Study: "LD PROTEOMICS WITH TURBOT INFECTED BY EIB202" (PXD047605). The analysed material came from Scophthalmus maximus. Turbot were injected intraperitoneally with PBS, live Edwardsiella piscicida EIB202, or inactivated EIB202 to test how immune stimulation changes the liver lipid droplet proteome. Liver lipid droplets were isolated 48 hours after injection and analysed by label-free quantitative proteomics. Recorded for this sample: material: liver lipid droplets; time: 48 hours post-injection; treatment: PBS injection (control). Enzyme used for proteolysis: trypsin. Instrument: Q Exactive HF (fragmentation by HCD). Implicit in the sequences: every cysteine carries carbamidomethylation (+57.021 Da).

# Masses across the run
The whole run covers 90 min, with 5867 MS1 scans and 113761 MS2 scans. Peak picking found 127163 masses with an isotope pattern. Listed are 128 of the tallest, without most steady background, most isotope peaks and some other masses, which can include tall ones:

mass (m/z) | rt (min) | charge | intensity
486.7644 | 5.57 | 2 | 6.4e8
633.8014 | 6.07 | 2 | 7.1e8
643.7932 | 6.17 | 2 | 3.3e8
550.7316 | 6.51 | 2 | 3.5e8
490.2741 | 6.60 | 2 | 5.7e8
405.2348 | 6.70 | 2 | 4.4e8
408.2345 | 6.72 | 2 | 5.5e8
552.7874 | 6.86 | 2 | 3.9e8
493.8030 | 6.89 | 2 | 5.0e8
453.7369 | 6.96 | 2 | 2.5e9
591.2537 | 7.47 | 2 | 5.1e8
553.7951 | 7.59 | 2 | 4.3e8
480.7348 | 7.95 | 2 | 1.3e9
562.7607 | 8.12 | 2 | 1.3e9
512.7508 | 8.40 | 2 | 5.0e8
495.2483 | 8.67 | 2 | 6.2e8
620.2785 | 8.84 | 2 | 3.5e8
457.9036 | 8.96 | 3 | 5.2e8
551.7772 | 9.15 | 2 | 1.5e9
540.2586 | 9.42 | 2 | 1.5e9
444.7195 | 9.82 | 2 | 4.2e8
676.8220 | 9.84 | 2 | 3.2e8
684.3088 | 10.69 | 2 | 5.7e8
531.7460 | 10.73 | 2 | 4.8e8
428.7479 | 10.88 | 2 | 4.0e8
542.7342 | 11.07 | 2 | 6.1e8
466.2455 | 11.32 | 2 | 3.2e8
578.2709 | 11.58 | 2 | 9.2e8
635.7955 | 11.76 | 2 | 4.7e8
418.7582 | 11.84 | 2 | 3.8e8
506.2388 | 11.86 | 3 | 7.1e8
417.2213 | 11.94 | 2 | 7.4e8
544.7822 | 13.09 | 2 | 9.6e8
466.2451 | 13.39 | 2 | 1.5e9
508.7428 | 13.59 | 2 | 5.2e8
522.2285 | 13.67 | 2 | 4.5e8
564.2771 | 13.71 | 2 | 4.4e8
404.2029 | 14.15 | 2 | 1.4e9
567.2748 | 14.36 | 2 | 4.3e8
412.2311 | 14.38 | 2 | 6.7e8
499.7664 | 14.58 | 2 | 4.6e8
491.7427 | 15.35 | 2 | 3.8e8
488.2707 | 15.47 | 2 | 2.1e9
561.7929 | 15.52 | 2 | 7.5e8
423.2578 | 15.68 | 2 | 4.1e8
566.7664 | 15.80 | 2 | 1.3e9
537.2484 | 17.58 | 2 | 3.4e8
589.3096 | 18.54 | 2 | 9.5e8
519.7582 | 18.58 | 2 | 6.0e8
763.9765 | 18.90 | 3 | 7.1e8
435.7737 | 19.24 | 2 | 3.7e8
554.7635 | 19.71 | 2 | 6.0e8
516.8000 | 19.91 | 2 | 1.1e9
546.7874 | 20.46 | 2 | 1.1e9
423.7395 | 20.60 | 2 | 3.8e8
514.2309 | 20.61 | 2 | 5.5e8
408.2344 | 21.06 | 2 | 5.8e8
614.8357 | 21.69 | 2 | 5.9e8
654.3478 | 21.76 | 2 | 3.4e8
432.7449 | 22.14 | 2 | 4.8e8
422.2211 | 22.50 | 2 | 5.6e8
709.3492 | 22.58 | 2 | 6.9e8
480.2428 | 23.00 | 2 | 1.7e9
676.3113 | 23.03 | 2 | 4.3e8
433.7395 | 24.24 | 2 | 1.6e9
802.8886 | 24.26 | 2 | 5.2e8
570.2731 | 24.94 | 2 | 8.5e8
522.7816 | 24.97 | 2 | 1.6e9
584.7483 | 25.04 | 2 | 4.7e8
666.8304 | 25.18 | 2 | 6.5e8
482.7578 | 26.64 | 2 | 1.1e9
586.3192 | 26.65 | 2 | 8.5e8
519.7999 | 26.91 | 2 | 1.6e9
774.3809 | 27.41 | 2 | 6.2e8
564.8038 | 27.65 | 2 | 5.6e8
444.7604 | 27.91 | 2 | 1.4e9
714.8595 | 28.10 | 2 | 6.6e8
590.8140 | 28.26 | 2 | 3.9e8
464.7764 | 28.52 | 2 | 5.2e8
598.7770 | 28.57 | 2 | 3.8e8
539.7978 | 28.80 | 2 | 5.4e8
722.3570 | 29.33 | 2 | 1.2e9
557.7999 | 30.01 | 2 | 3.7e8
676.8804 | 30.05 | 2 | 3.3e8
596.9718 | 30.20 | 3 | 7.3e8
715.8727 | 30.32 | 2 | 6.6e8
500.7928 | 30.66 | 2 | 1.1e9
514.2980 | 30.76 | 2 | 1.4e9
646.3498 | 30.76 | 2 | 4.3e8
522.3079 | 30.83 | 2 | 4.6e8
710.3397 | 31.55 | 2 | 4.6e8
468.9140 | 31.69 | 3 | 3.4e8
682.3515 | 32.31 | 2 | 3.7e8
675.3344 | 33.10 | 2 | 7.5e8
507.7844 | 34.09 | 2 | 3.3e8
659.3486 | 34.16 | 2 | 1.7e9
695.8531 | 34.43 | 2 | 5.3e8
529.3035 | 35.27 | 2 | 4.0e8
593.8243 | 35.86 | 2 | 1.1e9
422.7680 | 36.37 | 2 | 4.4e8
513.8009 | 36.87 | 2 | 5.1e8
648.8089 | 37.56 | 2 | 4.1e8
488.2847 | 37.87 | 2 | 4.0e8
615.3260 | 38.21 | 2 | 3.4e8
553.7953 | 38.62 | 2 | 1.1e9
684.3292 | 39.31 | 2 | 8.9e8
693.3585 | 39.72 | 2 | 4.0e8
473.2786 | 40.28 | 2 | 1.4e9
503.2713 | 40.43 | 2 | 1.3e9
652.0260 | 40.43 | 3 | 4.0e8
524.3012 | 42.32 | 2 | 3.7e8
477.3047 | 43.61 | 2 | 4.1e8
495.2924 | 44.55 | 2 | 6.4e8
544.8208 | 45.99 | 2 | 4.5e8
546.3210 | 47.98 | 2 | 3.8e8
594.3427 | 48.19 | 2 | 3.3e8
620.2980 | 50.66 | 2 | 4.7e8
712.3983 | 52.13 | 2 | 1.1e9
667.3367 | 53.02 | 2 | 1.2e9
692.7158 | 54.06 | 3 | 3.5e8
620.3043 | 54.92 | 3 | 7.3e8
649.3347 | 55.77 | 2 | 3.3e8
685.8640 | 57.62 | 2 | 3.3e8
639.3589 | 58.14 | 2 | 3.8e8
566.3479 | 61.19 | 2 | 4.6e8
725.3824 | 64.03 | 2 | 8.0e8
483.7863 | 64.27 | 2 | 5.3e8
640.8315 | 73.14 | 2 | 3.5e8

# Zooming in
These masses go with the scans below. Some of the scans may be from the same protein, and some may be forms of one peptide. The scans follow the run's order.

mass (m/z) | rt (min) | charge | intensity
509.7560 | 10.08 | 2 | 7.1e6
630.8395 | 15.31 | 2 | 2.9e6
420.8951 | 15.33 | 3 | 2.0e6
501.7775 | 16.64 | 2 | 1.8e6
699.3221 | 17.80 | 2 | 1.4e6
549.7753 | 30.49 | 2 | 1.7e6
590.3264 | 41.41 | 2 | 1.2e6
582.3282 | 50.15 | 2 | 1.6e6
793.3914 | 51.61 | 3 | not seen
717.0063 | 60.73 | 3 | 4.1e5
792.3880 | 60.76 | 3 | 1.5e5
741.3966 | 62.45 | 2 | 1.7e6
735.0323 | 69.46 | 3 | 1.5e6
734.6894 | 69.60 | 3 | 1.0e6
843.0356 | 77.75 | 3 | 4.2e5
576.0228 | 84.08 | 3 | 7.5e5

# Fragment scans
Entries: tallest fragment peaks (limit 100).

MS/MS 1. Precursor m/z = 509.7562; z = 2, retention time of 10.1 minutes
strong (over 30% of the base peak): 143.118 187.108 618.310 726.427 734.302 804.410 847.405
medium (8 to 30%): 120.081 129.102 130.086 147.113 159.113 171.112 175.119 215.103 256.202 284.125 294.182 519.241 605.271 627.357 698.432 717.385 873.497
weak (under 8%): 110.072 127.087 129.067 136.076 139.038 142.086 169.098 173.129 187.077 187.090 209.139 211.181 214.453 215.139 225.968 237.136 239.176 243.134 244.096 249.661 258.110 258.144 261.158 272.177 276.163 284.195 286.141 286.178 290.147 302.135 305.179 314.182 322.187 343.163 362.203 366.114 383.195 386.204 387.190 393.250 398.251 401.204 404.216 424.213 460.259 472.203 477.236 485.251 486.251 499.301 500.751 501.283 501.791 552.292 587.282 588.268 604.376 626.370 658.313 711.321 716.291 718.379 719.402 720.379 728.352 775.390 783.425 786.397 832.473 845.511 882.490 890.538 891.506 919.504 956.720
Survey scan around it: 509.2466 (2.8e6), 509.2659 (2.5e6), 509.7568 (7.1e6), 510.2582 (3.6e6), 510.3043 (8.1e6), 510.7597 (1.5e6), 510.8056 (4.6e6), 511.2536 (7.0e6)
Top candidate: DVSVVDQEK (99%)
Protein: phosphopyruvate hydratase (SMAX5B_014532, A0A2U9BZE0)
Ion assignments: a2 at 187.108, y7 at 804.410, y5 at 618.310, b2 at 215.103, y1 at 147.113, y1-H2O at 129.102, y4 at 519.241, y6 at 717.385, b3-H2O at 284.125, y1-NH3 at 130.086, b3 at 302.135, y3 at 404.216, b4-H2O at 383.195, y3-NH3 at 387.190, y7-H2O at 786.397, prec-H2O++ at 500.751, y3-H2O at 386.204, b4 at 401.204, internal VDQE at 472.203, internal VDQ at 343.163, y2-H2O at 258.144, internal VSV at 286.178
Probable co-eluting peptide: RLQTQVFK, charge 2, m/z 510.30; its peaks: y2 at 294.182, y3 at 393.250, b3 at 398.251, b4 at 499.301, b5 at 627.357, b6 at 726.427, b7 at 873.497

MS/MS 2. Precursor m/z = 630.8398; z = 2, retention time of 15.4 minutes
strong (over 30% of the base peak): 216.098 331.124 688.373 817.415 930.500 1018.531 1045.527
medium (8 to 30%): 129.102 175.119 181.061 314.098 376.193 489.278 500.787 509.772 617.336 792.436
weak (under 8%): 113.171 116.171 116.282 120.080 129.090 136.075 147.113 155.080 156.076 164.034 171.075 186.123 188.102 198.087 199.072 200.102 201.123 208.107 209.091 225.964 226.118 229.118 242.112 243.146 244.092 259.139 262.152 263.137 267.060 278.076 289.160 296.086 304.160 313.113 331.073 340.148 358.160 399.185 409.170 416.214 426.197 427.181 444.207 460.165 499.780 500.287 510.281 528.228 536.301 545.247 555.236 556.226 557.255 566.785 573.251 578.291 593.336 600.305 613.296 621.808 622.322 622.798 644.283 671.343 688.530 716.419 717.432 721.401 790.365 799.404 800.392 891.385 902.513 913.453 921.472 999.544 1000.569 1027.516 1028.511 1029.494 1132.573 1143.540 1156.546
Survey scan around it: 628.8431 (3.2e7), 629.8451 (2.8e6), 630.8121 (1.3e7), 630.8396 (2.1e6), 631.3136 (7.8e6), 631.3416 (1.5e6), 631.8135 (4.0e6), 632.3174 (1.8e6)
Top candidate: KNPEAGAAFLSR (90%)
Protein: Canalicular multispecific organic anion transporter 1 (abcc2, A0A8D2ZQ10)
Ion assignments: y10 at 1018.531, y8 at 792.436, y10++ at 509.772, y1 at 175.119, y7 at 721.401, y11 at 1132.573, y2 at 262.152, b2-NH3 at 226.118, b2 at 243.146, prec-NH3++ at 622.322, y9 at 921.472, b10 at 999.544, immonium F at 120.080, y11++ at 566.785, y5 at 593.336
Probable co-eluting peptide: SQDLEAQLNSR, charge 2, m/z 630.81; its peaks: b2 at 216.098, b3 at 331.124, y3 at 376.193, b4 at 444.207, y4 at 489.278, b5 at 573.251, y5 at 617.336, y6 at 688.373, y7 at 817.415, y8 at 930.500, y9 at 1045.527

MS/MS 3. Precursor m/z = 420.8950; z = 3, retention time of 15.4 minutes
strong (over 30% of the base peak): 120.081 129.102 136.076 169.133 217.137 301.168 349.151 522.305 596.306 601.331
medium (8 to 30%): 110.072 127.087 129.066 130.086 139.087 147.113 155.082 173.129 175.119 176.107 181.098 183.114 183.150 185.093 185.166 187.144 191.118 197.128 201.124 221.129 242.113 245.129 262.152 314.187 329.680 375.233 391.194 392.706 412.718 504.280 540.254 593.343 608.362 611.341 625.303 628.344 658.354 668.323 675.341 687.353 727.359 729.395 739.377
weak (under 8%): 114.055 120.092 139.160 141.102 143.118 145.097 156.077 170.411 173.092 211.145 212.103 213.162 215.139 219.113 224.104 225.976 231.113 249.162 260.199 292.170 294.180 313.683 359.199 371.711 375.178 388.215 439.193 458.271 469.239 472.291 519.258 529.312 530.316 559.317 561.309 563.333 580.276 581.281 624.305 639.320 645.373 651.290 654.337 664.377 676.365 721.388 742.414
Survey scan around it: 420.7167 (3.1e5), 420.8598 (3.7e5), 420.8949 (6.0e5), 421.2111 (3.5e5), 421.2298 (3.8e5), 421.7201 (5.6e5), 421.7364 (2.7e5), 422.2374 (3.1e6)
The same neutral mass as scan 2, at another charge and at about the same time. Recurring here: scan 2's y1, y2, y5 and y7.
Top candidate: KNPEAGAAFLSR (99%)
Protein: Canalicular multispecific organic anion transporter 1 (abcc2, A0A8D2ZQ10)
Ion assignments: immonium F at 120.081, y4 at 522.305, y3 at 375.233, y1 at 175.119, y5 at 593.343, y2 at 262.152, b8 at 739.377, y2-NH3 at 245.129, y8-NH3++ at 388.215, b4 at 469.239, y7 at 721.388, y6 at 664.377, b6-NH3 at 580.276

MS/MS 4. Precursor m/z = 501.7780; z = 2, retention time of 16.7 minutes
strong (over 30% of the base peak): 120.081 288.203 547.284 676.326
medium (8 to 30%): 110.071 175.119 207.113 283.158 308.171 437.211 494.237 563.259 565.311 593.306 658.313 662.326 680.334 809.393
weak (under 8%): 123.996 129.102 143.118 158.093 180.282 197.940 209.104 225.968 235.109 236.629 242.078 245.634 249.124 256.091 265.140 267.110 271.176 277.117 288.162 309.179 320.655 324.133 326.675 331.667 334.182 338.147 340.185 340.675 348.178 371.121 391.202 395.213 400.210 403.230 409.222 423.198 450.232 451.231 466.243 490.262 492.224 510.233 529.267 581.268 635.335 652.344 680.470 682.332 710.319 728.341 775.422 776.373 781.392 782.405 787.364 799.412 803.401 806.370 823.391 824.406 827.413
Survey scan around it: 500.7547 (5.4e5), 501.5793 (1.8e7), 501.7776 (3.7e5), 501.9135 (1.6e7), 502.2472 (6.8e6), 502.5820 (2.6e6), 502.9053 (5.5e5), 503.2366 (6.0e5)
Top candidate: unassigned
Some peaks fit a peptide that may have been co-isolated: VAHEGVSFEGSDIR, charge 3, m/z 501.58; its peaks: y1 at 175.119, y2 at 288.203, b3 at 308.171, y3 at 403.230, b4 at 437.211, y4 at 490.262, b5 at 494.237, y5 at 547.284, b6 at 593.306, y6 at 676.326, b7 at 680.334, y7 at 823.391

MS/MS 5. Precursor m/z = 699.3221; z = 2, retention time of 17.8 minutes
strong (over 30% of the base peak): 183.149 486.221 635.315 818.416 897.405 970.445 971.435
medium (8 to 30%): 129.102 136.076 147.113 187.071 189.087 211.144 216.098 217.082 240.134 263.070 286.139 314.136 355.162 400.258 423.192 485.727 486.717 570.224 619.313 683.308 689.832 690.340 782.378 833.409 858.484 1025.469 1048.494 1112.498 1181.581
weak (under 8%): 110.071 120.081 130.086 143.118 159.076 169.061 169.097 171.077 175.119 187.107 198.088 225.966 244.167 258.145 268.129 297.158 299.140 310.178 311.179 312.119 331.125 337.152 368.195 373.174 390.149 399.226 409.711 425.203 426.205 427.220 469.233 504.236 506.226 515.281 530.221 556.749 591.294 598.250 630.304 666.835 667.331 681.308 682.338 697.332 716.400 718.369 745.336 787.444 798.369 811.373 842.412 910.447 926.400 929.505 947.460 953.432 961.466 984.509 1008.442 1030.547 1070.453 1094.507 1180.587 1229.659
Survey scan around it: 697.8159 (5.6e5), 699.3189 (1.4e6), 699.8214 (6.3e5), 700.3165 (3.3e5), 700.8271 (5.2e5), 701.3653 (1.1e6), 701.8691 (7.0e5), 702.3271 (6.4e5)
Top candidate: EGVSQDVLM(ox)M(ox)EK (90%)
Protein: Canalicular multispecific organic anion transporter 1 (abcc2, A0A8D2ZQ10)
Ion assignments: y7 at 897.405, y5 at 683.308, b2 at 187.071, y9 at 1112.498, y9-CH4SO at 1048.494, y1-H2O at 129.102, y7-CH4SO at 833.409, y6 at 782.378, y4 at 570.224, y1 at 147.113, b3 at 286.139, y8 at 1025.469, b4-H2O at 355.162, y5-CH4SO at 619.313, y3 at 423.192, b6-H2O at 598.250, b2-H2O at 169.061, internal SQD at 331.125, y8-CH4SO at 961.466, b3-H2O at 268.129, y1-NH3 at 130.086, a3 at 258.145, y8-NH3 at 1008.442, y9++ at 556.749, y4-CH4SO at 506.226, b8-NH3 at 811.373, y8-H2O++ at 504.236, a2 at 159.076, b4 at 373.174

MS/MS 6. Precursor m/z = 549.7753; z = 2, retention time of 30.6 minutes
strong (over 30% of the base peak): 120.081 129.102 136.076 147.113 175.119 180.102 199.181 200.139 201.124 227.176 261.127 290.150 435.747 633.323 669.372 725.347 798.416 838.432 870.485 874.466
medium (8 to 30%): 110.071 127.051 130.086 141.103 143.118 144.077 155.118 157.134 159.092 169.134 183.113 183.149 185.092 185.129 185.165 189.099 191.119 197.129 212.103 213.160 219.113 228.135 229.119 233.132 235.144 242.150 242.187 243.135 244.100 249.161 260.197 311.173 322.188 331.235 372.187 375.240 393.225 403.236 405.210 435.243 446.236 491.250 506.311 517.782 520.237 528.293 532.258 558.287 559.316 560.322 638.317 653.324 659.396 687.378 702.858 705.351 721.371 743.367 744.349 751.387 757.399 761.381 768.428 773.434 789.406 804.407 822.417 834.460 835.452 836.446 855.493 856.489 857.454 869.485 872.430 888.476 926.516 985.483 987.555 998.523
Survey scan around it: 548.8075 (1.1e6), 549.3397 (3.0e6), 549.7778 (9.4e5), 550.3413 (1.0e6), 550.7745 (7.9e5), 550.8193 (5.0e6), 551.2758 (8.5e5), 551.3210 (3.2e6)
Top candidate: LM(ox)ISFTQDK (90%)
Protein: Canalicular multispecific organic anion transporter 1 (abcc2, A0A8D2ZQ10)
Ion assignments: y7 at 838.432, y1-H2O at 129.102, y6 at 725.347, y1 at 147.113, b2 at 261.127, immonium F at 120.081, prec-CH4SO++ at 517.782, b2-CH4SO at 197.129, y5 at 638.317, y1-NH3 at 130.086, y3-H2O at 372.187, a2 at 233.132, y4 at 491.250

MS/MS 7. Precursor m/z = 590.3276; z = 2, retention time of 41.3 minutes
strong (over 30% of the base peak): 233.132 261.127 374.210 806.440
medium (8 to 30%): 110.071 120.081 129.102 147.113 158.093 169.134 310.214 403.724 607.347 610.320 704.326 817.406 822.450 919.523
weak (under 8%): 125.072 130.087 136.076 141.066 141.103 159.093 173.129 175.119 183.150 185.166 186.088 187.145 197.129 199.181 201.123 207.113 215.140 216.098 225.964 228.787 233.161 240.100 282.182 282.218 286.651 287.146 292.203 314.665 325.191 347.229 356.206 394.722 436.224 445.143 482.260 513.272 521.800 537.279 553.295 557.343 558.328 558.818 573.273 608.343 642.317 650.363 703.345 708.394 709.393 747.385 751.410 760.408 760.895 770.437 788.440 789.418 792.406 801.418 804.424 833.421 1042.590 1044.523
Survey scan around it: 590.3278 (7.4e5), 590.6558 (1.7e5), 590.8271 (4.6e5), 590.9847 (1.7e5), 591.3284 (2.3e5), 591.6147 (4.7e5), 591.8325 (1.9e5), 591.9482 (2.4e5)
Top candidate: M(ox)ILPVGASTFK (99%)
Protein: phosphopyruvate hydratase (SMAX5B_014532, A0A2U9BZE0)
Ion assignments: y8 at 806.440, a2 at 233.132, b2 at 261.127, b3 at 374.210, y9 at 919.523, y1-H2O at 129.102, immonium F at 120.081, b3-CH4SO at 310.214, y6 at 610.320, y1 at 147.113, y8++ at 403.724, b2-CH4SO at 197.129, y1-NH3 at 130.087, y7 at 709.393, prec-CH4SO++ at 558.328, y4 at 482.260, y8-NH3 at 789.418, y5 at 553.295, internal GAS at 216.098, y8-H2O++ at 394.722

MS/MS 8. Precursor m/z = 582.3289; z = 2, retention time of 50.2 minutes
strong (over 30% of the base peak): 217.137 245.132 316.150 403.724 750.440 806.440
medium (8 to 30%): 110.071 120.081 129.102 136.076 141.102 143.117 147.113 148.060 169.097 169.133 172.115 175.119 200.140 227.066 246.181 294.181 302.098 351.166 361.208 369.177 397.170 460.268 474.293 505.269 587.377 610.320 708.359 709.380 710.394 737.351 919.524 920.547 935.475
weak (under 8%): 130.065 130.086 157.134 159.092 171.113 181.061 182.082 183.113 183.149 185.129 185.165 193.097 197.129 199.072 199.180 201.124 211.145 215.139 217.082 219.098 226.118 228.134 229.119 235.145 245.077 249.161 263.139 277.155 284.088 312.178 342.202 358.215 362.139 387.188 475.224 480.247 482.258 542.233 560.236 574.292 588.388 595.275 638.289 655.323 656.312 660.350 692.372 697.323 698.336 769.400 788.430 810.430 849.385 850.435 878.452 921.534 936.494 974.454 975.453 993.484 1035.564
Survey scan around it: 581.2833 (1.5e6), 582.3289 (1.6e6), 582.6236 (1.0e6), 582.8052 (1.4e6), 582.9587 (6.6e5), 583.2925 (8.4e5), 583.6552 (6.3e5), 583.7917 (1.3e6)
Against scan 7, the neutral mass is about 16.00 Da lighter. Recurring here: that scan's y1, y4, y6, y8, y8++ and y9. Moved by the same mass: scan 7's b2 to 245.132, b3 to 358.215.
Top candidate: MILPVGASTFK (99%)
Protein: phosphopyruvate hydratase (SMAX5B_014532, A0A2U9BZE0)
Ion assignments: y8 at 806.440, a2 at 217.137, b2 at 245.132, y8++ at 403.724, immonium F at 120.081, y9 at 919.524, y6 at 610.320, y1 at 147.113, y1-H2O at 129.102, y9++ at 460.268, y2 at 294.181, y5++ at 277.155, y1-NH3 at 130.086, internal VGA at 228.134, y4 at 482.258, b3 at 358.215, y8-H2O at 788.430

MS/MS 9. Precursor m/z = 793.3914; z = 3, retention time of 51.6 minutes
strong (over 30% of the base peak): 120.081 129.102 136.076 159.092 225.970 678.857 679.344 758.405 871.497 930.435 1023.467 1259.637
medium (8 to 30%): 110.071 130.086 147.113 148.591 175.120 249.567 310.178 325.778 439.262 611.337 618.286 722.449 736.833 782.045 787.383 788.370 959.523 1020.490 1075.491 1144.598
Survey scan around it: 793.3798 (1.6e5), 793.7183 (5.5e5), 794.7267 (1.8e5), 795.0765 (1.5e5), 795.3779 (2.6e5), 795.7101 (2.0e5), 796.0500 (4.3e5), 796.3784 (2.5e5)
Top candidate: TKEEKEDYPNSWLFSTIYK (90%)
Protein: Canalicular multispecific organic anion transporter 1 (abcc2, A0A8D2ZQ10)
Ion assignments: y1-H2O at 129.102, immonium Y at 136.076, y6 at 758.405, immonium F at 120.081, y7 at 871.497, immonium W at 159.092, b8 at 1023.467, y1 at 147.113, prec-H2O+++ at 787.383, y9 at 1144.598, y2 at 310.178, y5 at 611.337, y1-NH3 at 130.086

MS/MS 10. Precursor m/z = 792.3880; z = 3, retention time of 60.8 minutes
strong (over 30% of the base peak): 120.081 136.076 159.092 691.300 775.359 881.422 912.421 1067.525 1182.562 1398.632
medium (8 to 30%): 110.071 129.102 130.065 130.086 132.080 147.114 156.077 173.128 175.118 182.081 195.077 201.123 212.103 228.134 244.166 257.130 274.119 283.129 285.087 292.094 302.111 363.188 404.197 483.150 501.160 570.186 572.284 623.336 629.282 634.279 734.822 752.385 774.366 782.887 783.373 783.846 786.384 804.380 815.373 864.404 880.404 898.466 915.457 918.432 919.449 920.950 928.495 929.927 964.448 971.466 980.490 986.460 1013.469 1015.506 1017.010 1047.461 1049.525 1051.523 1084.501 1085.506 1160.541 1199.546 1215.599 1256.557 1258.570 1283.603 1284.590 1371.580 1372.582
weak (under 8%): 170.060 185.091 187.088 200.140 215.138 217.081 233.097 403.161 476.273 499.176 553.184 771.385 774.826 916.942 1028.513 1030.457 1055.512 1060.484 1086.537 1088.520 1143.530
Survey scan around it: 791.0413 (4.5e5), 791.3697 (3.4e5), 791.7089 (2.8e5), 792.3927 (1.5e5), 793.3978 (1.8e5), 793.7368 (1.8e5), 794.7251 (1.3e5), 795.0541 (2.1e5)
Top candidate: LKDEIAEVTSEIENLGSNEER (90%)
Protein: Cytohesin 1a (CYTH1, A0A8D3E891)
Ion assignments: y6 at 691.300, y8 at 918.432, y9 at 1047.461, y1 at 175.118, y7 at 804.380, y16-NH3++ at 880.404, b8 at 898.466, b11 at 1215.599, y5 at 634.279, b14++ at 786.384, y10 at 1160.541, y10-NH3 at 1143.530, y9-NH3 at 1030.457
Probable co-eluting peptide: NPDGDATPWCFFR, charge 2, m/z 791.84; its peaks: b2 at 212.103, b5 at 499.176, y4 at 629.282, y8 at 1084.501, y11 at 1371.580

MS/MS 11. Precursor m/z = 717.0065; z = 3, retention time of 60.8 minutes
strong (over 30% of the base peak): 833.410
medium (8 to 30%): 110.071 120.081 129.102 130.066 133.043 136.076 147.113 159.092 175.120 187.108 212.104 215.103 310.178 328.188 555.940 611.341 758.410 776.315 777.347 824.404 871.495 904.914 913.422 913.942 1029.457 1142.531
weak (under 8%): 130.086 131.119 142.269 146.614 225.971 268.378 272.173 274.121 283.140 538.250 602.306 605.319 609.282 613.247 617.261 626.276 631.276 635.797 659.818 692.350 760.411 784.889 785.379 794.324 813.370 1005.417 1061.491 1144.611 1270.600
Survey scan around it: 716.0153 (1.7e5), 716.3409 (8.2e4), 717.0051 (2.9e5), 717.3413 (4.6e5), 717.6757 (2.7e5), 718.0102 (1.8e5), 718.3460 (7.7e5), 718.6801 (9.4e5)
Relative to scan 9, this peptide measures about 229.15 Da lighter. Shared peaks include that scan's y1, y2, y5, y6, y7 and y9. Shifted by that mass: scan 9's b8 to 794.324 (b6 here).
Top candidate: EEKEDYPNSWLFSTIYK (99%)
Protein: Canalicular multispecific organic anion transporter 1 (abcc2, A0A8D2ZQ10)
Ion assignments: y6 at 758.410, immonium W at 159.092, y7 at 871.495, immonium Y at 136.076, immonium F at 120.081, y1-H2O at 129.102, y1 at 147.113, b6-H2O at 776.315, y2 at 310.178, y5 at 611.341, b6 at 794.324, b5-H2O at 613.247, b8 at 1005.417, y9 at 1144.611, b13++ at 813.370, y1-NH3 at 130.086

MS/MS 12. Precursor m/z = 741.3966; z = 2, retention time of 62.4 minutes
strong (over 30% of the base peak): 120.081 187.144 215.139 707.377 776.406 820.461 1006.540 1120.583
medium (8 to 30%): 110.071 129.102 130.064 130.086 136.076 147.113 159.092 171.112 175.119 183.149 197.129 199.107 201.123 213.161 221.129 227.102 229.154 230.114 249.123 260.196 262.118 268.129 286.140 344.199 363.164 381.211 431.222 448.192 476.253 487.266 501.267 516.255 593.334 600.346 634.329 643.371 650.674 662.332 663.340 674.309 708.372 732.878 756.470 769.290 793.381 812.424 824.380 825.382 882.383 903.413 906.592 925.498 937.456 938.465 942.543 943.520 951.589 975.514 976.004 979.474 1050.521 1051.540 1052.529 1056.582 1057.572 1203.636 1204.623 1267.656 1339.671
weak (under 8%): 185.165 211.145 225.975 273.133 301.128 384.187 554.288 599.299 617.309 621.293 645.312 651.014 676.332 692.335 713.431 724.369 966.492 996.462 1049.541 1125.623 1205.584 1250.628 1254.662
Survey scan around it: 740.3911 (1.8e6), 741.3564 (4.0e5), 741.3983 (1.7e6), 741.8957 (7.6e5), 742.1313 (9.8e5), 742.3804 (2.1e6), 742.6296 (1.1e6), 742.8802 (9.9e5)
Top candidate: ITFNWINSM(ox)VIK (99%)
Protein: Canalicular multispecific organic anion transporter 1 (abcc2, A0A8D2ZQ10)
Ion assignments: immonium F at 120.081, y7 at 820.461, y6 at 707.377, y9 at 1120.583, y8 at 1006.540, b2 at 215.139, a2 at 187.144, y1 at 147.113, immonium W at 159.092, y10 at 1267.656, b2-H2O at 197.129, prec-NH3++ at 732.878, y8-CH4SO at 942.543, y1-H2O at 129.102, internal FN at 262.118, b3-H2O at 344.199, y9-CH4SO at 1056.582, internal TF-CO at 221.129, y1-NH3 at 130.086, y2 at 260.196, b5 at 662.332, y5 at 593.334, internal TFN at 363.164, b4 at 476.253, internal VI at 213.161, y10++ at 634.329, internal TF at 249.123, internal NW-CO at 273.133, internal NW at 301.128, y10-NH3 at 1250.628, internal VI-CO at 185.165

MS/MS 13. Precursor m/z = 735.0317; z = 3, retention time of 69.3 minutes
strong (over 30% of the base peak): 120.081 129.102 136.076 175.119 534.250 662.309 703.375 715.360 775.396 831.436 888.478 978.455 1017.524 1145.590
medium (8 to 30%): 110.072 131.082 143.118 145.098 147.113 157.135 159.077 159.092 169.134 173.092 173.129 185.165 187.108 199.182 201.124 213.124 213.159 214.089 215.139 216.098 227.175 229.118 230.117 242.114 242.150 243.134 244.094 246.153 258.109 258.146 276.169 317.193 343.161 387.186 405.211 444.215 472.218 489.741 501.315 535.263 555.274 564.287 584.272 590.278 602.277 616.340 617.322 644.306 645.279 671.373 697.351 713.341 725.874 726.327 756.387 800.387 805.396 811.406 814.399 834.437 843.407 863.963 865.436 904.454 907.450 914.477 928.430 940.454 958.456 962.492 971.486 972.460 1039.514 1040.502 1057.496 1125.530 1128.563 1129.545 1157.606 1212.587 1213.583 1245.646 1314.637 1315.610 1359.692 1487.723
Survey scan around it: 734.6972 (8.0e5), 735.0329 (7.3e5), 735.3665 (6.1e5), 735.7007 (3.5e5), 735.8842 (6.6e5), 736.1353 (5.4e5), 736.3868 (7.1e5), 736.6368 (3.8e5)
Top candidate: TASIDQVFQSFM(ox)QSDLAAAR via the M+1 peak (85%) / anything else (15%)
Protein: Canalicular multispecific organic anion transporter 1 (abcc2, A0A8D2ZQ10)
Ion assignments: immonium F at 120.081, y12-NH3++ at 662.309, y9 at 978.455, y7 at 703.375, y8 at 831.436, y1 at 175.119, b7 at 715.360, a2 at 145.098, internal ASID at 387.186, b2 at 173.092, y9++ at 489.741, y5 at 501.315, y6 at 616.340, internal DQV at 343.161, y11 isotope at 1213.583, b3-H2O at 242.114, y10 at 1125.530, b7-H2O at 697.351, y11 at 1212.587, y13 at 1487.723, y3 at 317.193, y8-NH3 at 814.399, b9-H2O at 972.460, y2 at 246.153

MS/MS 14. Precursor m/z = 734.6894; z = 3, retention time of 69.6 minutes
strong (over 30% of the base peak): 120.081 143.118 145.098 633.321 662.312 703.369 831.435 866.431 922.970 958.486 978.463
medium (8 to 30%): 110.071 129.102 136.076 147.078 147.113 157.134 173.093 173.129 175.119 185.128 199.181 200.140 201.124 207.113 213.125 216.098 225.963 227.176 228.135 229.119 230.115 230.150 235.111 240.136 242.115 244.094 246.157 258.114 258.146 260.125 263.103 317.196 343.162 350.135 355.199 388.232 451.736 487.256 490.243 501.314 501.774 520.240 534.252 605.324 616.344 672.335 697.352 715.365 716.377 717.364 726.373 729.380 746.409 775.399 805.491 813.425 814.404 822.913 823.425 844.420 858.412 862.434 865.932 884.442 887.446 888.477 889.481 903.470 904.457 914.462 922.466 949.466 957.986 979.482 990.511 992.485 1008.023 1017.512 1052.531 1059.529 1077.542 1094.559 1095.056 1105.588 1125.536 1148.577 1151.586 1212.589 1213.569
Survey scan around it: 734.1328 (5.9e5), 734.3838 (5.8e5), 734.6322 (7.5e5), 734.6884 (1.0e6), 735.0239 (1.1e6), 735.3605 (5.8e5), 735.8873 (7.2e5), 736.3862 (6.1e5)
Top candidate: TASIDQVFQSFM(ox)QSDLAAAR (99%)
Protein: Canalicular multispecific organic anion transporter 1 (abcc2, A0A8D2ZQ10)
Ion assignments: immonium F at 120.081, y8 at 831.435, y7 at 703.369, y9 at 978.463, a2 at 145.098, y12-NH3++ at 662.312, y6 at 616.344, b2 at 173.093, b7 at 715.365, y11 at 1212.589, y1 at 175.119, b7-H2O at 697.352, y8-NH3 at 814.404, y5 at 501.314, y10 at 1125.536, y4 at 388.232, internal DQV at 343.162, y2 at 246.157, y3 at 317.196, b3 at 260.125, b8 at 862.434, b10-H2O at 1059.529, y8-H2O at 813.425, b3-H2O at 242.115, b8-H2O at 844.420, y11-CH4SO at 1148.577, b4-H2O at 355.199

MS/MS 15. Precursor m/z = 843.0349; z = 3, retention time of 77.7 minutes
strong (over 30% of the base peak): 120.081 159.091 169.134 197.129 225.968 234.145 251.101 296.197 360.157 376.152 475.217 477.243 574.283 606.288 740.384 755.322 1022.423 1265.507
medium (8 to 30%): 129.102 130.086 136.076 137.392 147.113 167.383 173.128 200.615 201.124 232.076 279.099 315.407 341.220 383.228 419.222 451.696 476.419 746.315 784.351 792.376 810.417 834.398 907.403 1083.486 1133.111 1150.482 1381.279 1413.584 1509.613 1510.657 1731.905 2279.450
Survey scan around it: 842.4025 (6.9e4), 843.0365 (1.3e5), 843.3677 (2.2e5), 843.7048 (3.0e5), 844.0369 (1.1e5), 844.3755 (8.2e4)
Top candidate: DYPVVSIEDPFDQDDWEGWSK (99%)
Protein: phosphopyruvate hydratase (SMAX5B_014532, A0A2U9BZE0)
Ion assignments: a2 at 251.101, y2 at 234.145, y12++ at 755.322, y10 at 1265.507, y8 at 1022.423, y4 at 477.243, immonium F at 120.081, internal PV at 197.129, internal PV-CO at 169.134, immonium W at 159.091, b3 at 376.152, internal DPF at 360.157, y5 at 606.288, internal PVV at 296.197, b4 at 475.217, b5 at 574.283, b2 at 279.099, y1 at 147.113, immonium Y at 136.076, y7 at 907.403, y9 at 1150.482, internal SI-CO at 173.128, y6 at 792.376, internal PVVS at 383.228, y12 at 1509.613, y12-H2O++ at 746.315, internal SI at 201.124, y1-H2O at 129.102, y1-NH3 at 130.086

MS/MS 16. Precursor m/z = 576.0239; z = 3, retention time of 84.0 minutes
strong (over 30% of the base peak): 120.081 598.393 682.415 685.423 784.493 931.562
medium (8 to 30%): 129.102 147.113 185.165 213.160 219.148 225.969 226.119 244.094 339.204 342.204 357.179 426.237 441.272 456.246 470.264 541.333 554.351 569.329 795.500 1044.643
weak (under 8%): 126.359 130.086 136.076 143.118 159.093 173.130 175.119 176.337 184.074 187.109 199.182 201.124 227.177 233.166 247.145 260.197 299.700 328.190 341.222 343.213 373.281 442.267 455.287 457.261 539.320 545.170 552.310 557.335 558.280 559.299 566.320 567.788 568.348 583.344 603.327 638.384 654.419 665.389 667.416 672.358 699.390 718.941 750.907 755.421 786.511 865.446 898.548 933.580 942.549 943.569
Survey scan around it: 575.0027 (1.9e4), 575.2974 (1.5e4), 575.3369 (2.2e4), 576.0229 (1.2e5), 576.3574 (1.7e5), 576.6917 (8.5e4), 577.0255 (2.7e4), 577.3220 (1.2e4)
Top candidate: VLQDILIFVSPQILK (99%)
Protein: Canalicular multispecific organic anion transporter 1 (abcc2, A0A8D2ZQ10)
Ion assignments: immonium F at 120.081, y6 at 685.423, y8 at 931.562, y5 at 598.393, y7 at 784.493, b6 at 682.415, b5 at 569.329, a2 at 185.165, internal FV-CO at 219.148, internal LQD at 357.179, y1 at 147.113, b7 at 795.500, b2 at 213.160, y9 at 1044.643, internal DIL at 342.204, y1-H2O at 129.102, b4 at 456.246, internal QD at 244.094, internal PQ at 226.119, internal LQDI at 470.264, internal PQI at 339.204, a5 at 541.333, internal SPQI at 426.237, y5++ at 299.700, y3 at 373.281, internal IL-CO at 199.182, y1-NH3 at 130.086, a6 at 654.419, b6-NH3 at 665.389, internal IL at 227.177, internal DILI at 455.287, y6++ at 343.213, b3 at 341.222, y2 at 260.197, internal FV at 247.145, y6-H2O at 667.416, internal VS at 187.109

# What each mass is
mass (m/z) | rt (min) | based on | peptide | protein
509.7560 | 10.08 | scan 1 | DVSVVDQEK | phosphopyruvate hydratase (A0A2U9BZE0)
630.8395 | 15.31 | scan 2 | KNPEAGAAFLSR | abcc2
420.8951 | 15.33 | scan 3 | KNPEAGAAFLSR | abcc2
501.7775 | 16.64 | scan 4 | unknown | -
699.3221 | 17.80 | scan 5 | EGVSQDVLM(ox)M(ox)EK | abcc2
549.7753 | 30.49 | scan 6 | LM(ox)ISFTQDK | abcc2
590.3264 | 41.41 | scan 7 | M(ox)ILPVGASTFK | phosphopyruvate hydratase (A0A2U9BZE0)
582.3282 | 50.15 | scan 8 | MILPVGASTFK | phosphopyruvate hydratase (A0A2U9BZE0)
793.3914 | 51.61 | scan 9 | TKEEKEDYPNSWLFSTIYK | abcc2
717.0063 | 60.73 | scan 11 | EEKEDYPNSWLFSTIYK | abcc2
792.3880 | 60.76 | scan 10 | LKDEIAEVTSEIENLGSNEER | CYTH1
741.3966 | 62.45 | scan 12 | ITFNWINSM(ox)VIK | abcc2
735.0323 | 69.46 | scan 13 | TASIDQVFQSFM(ox)QSDLAAAR via the M+1 peak | abcc2
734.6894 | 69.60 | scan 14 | TASIDQVFQSFM(ox)QSDLAAAR | abcc2
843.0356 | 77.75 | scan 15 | DYPVVSIEDPFDQDDWEGWSK | phosphopyruvate hydratase (A0A2U9BZE0)
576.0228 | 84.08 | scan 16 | VLQDILIFVSPQILK | abcc2

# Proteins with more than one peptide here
- Scans 1, 7, 8 and 15: 3 peptides of phosphopyruvate hydratase (SMAX5B_014532, A0A2U9BZE0). These scans cover residues 107-115, 195-205 and 312-332 of its 458 residues.
- Scans 2, 3, 5, 6, 9, 11, 12, 13, 14 and 16: 8 peptides of Canalicular multispecific organic anion transporter 1 (abcc2, A0A8D2ZQ10). These scans cover residues 211-234, 254-273, 304-315, 325-343 and 357-380 of its 1566 residues.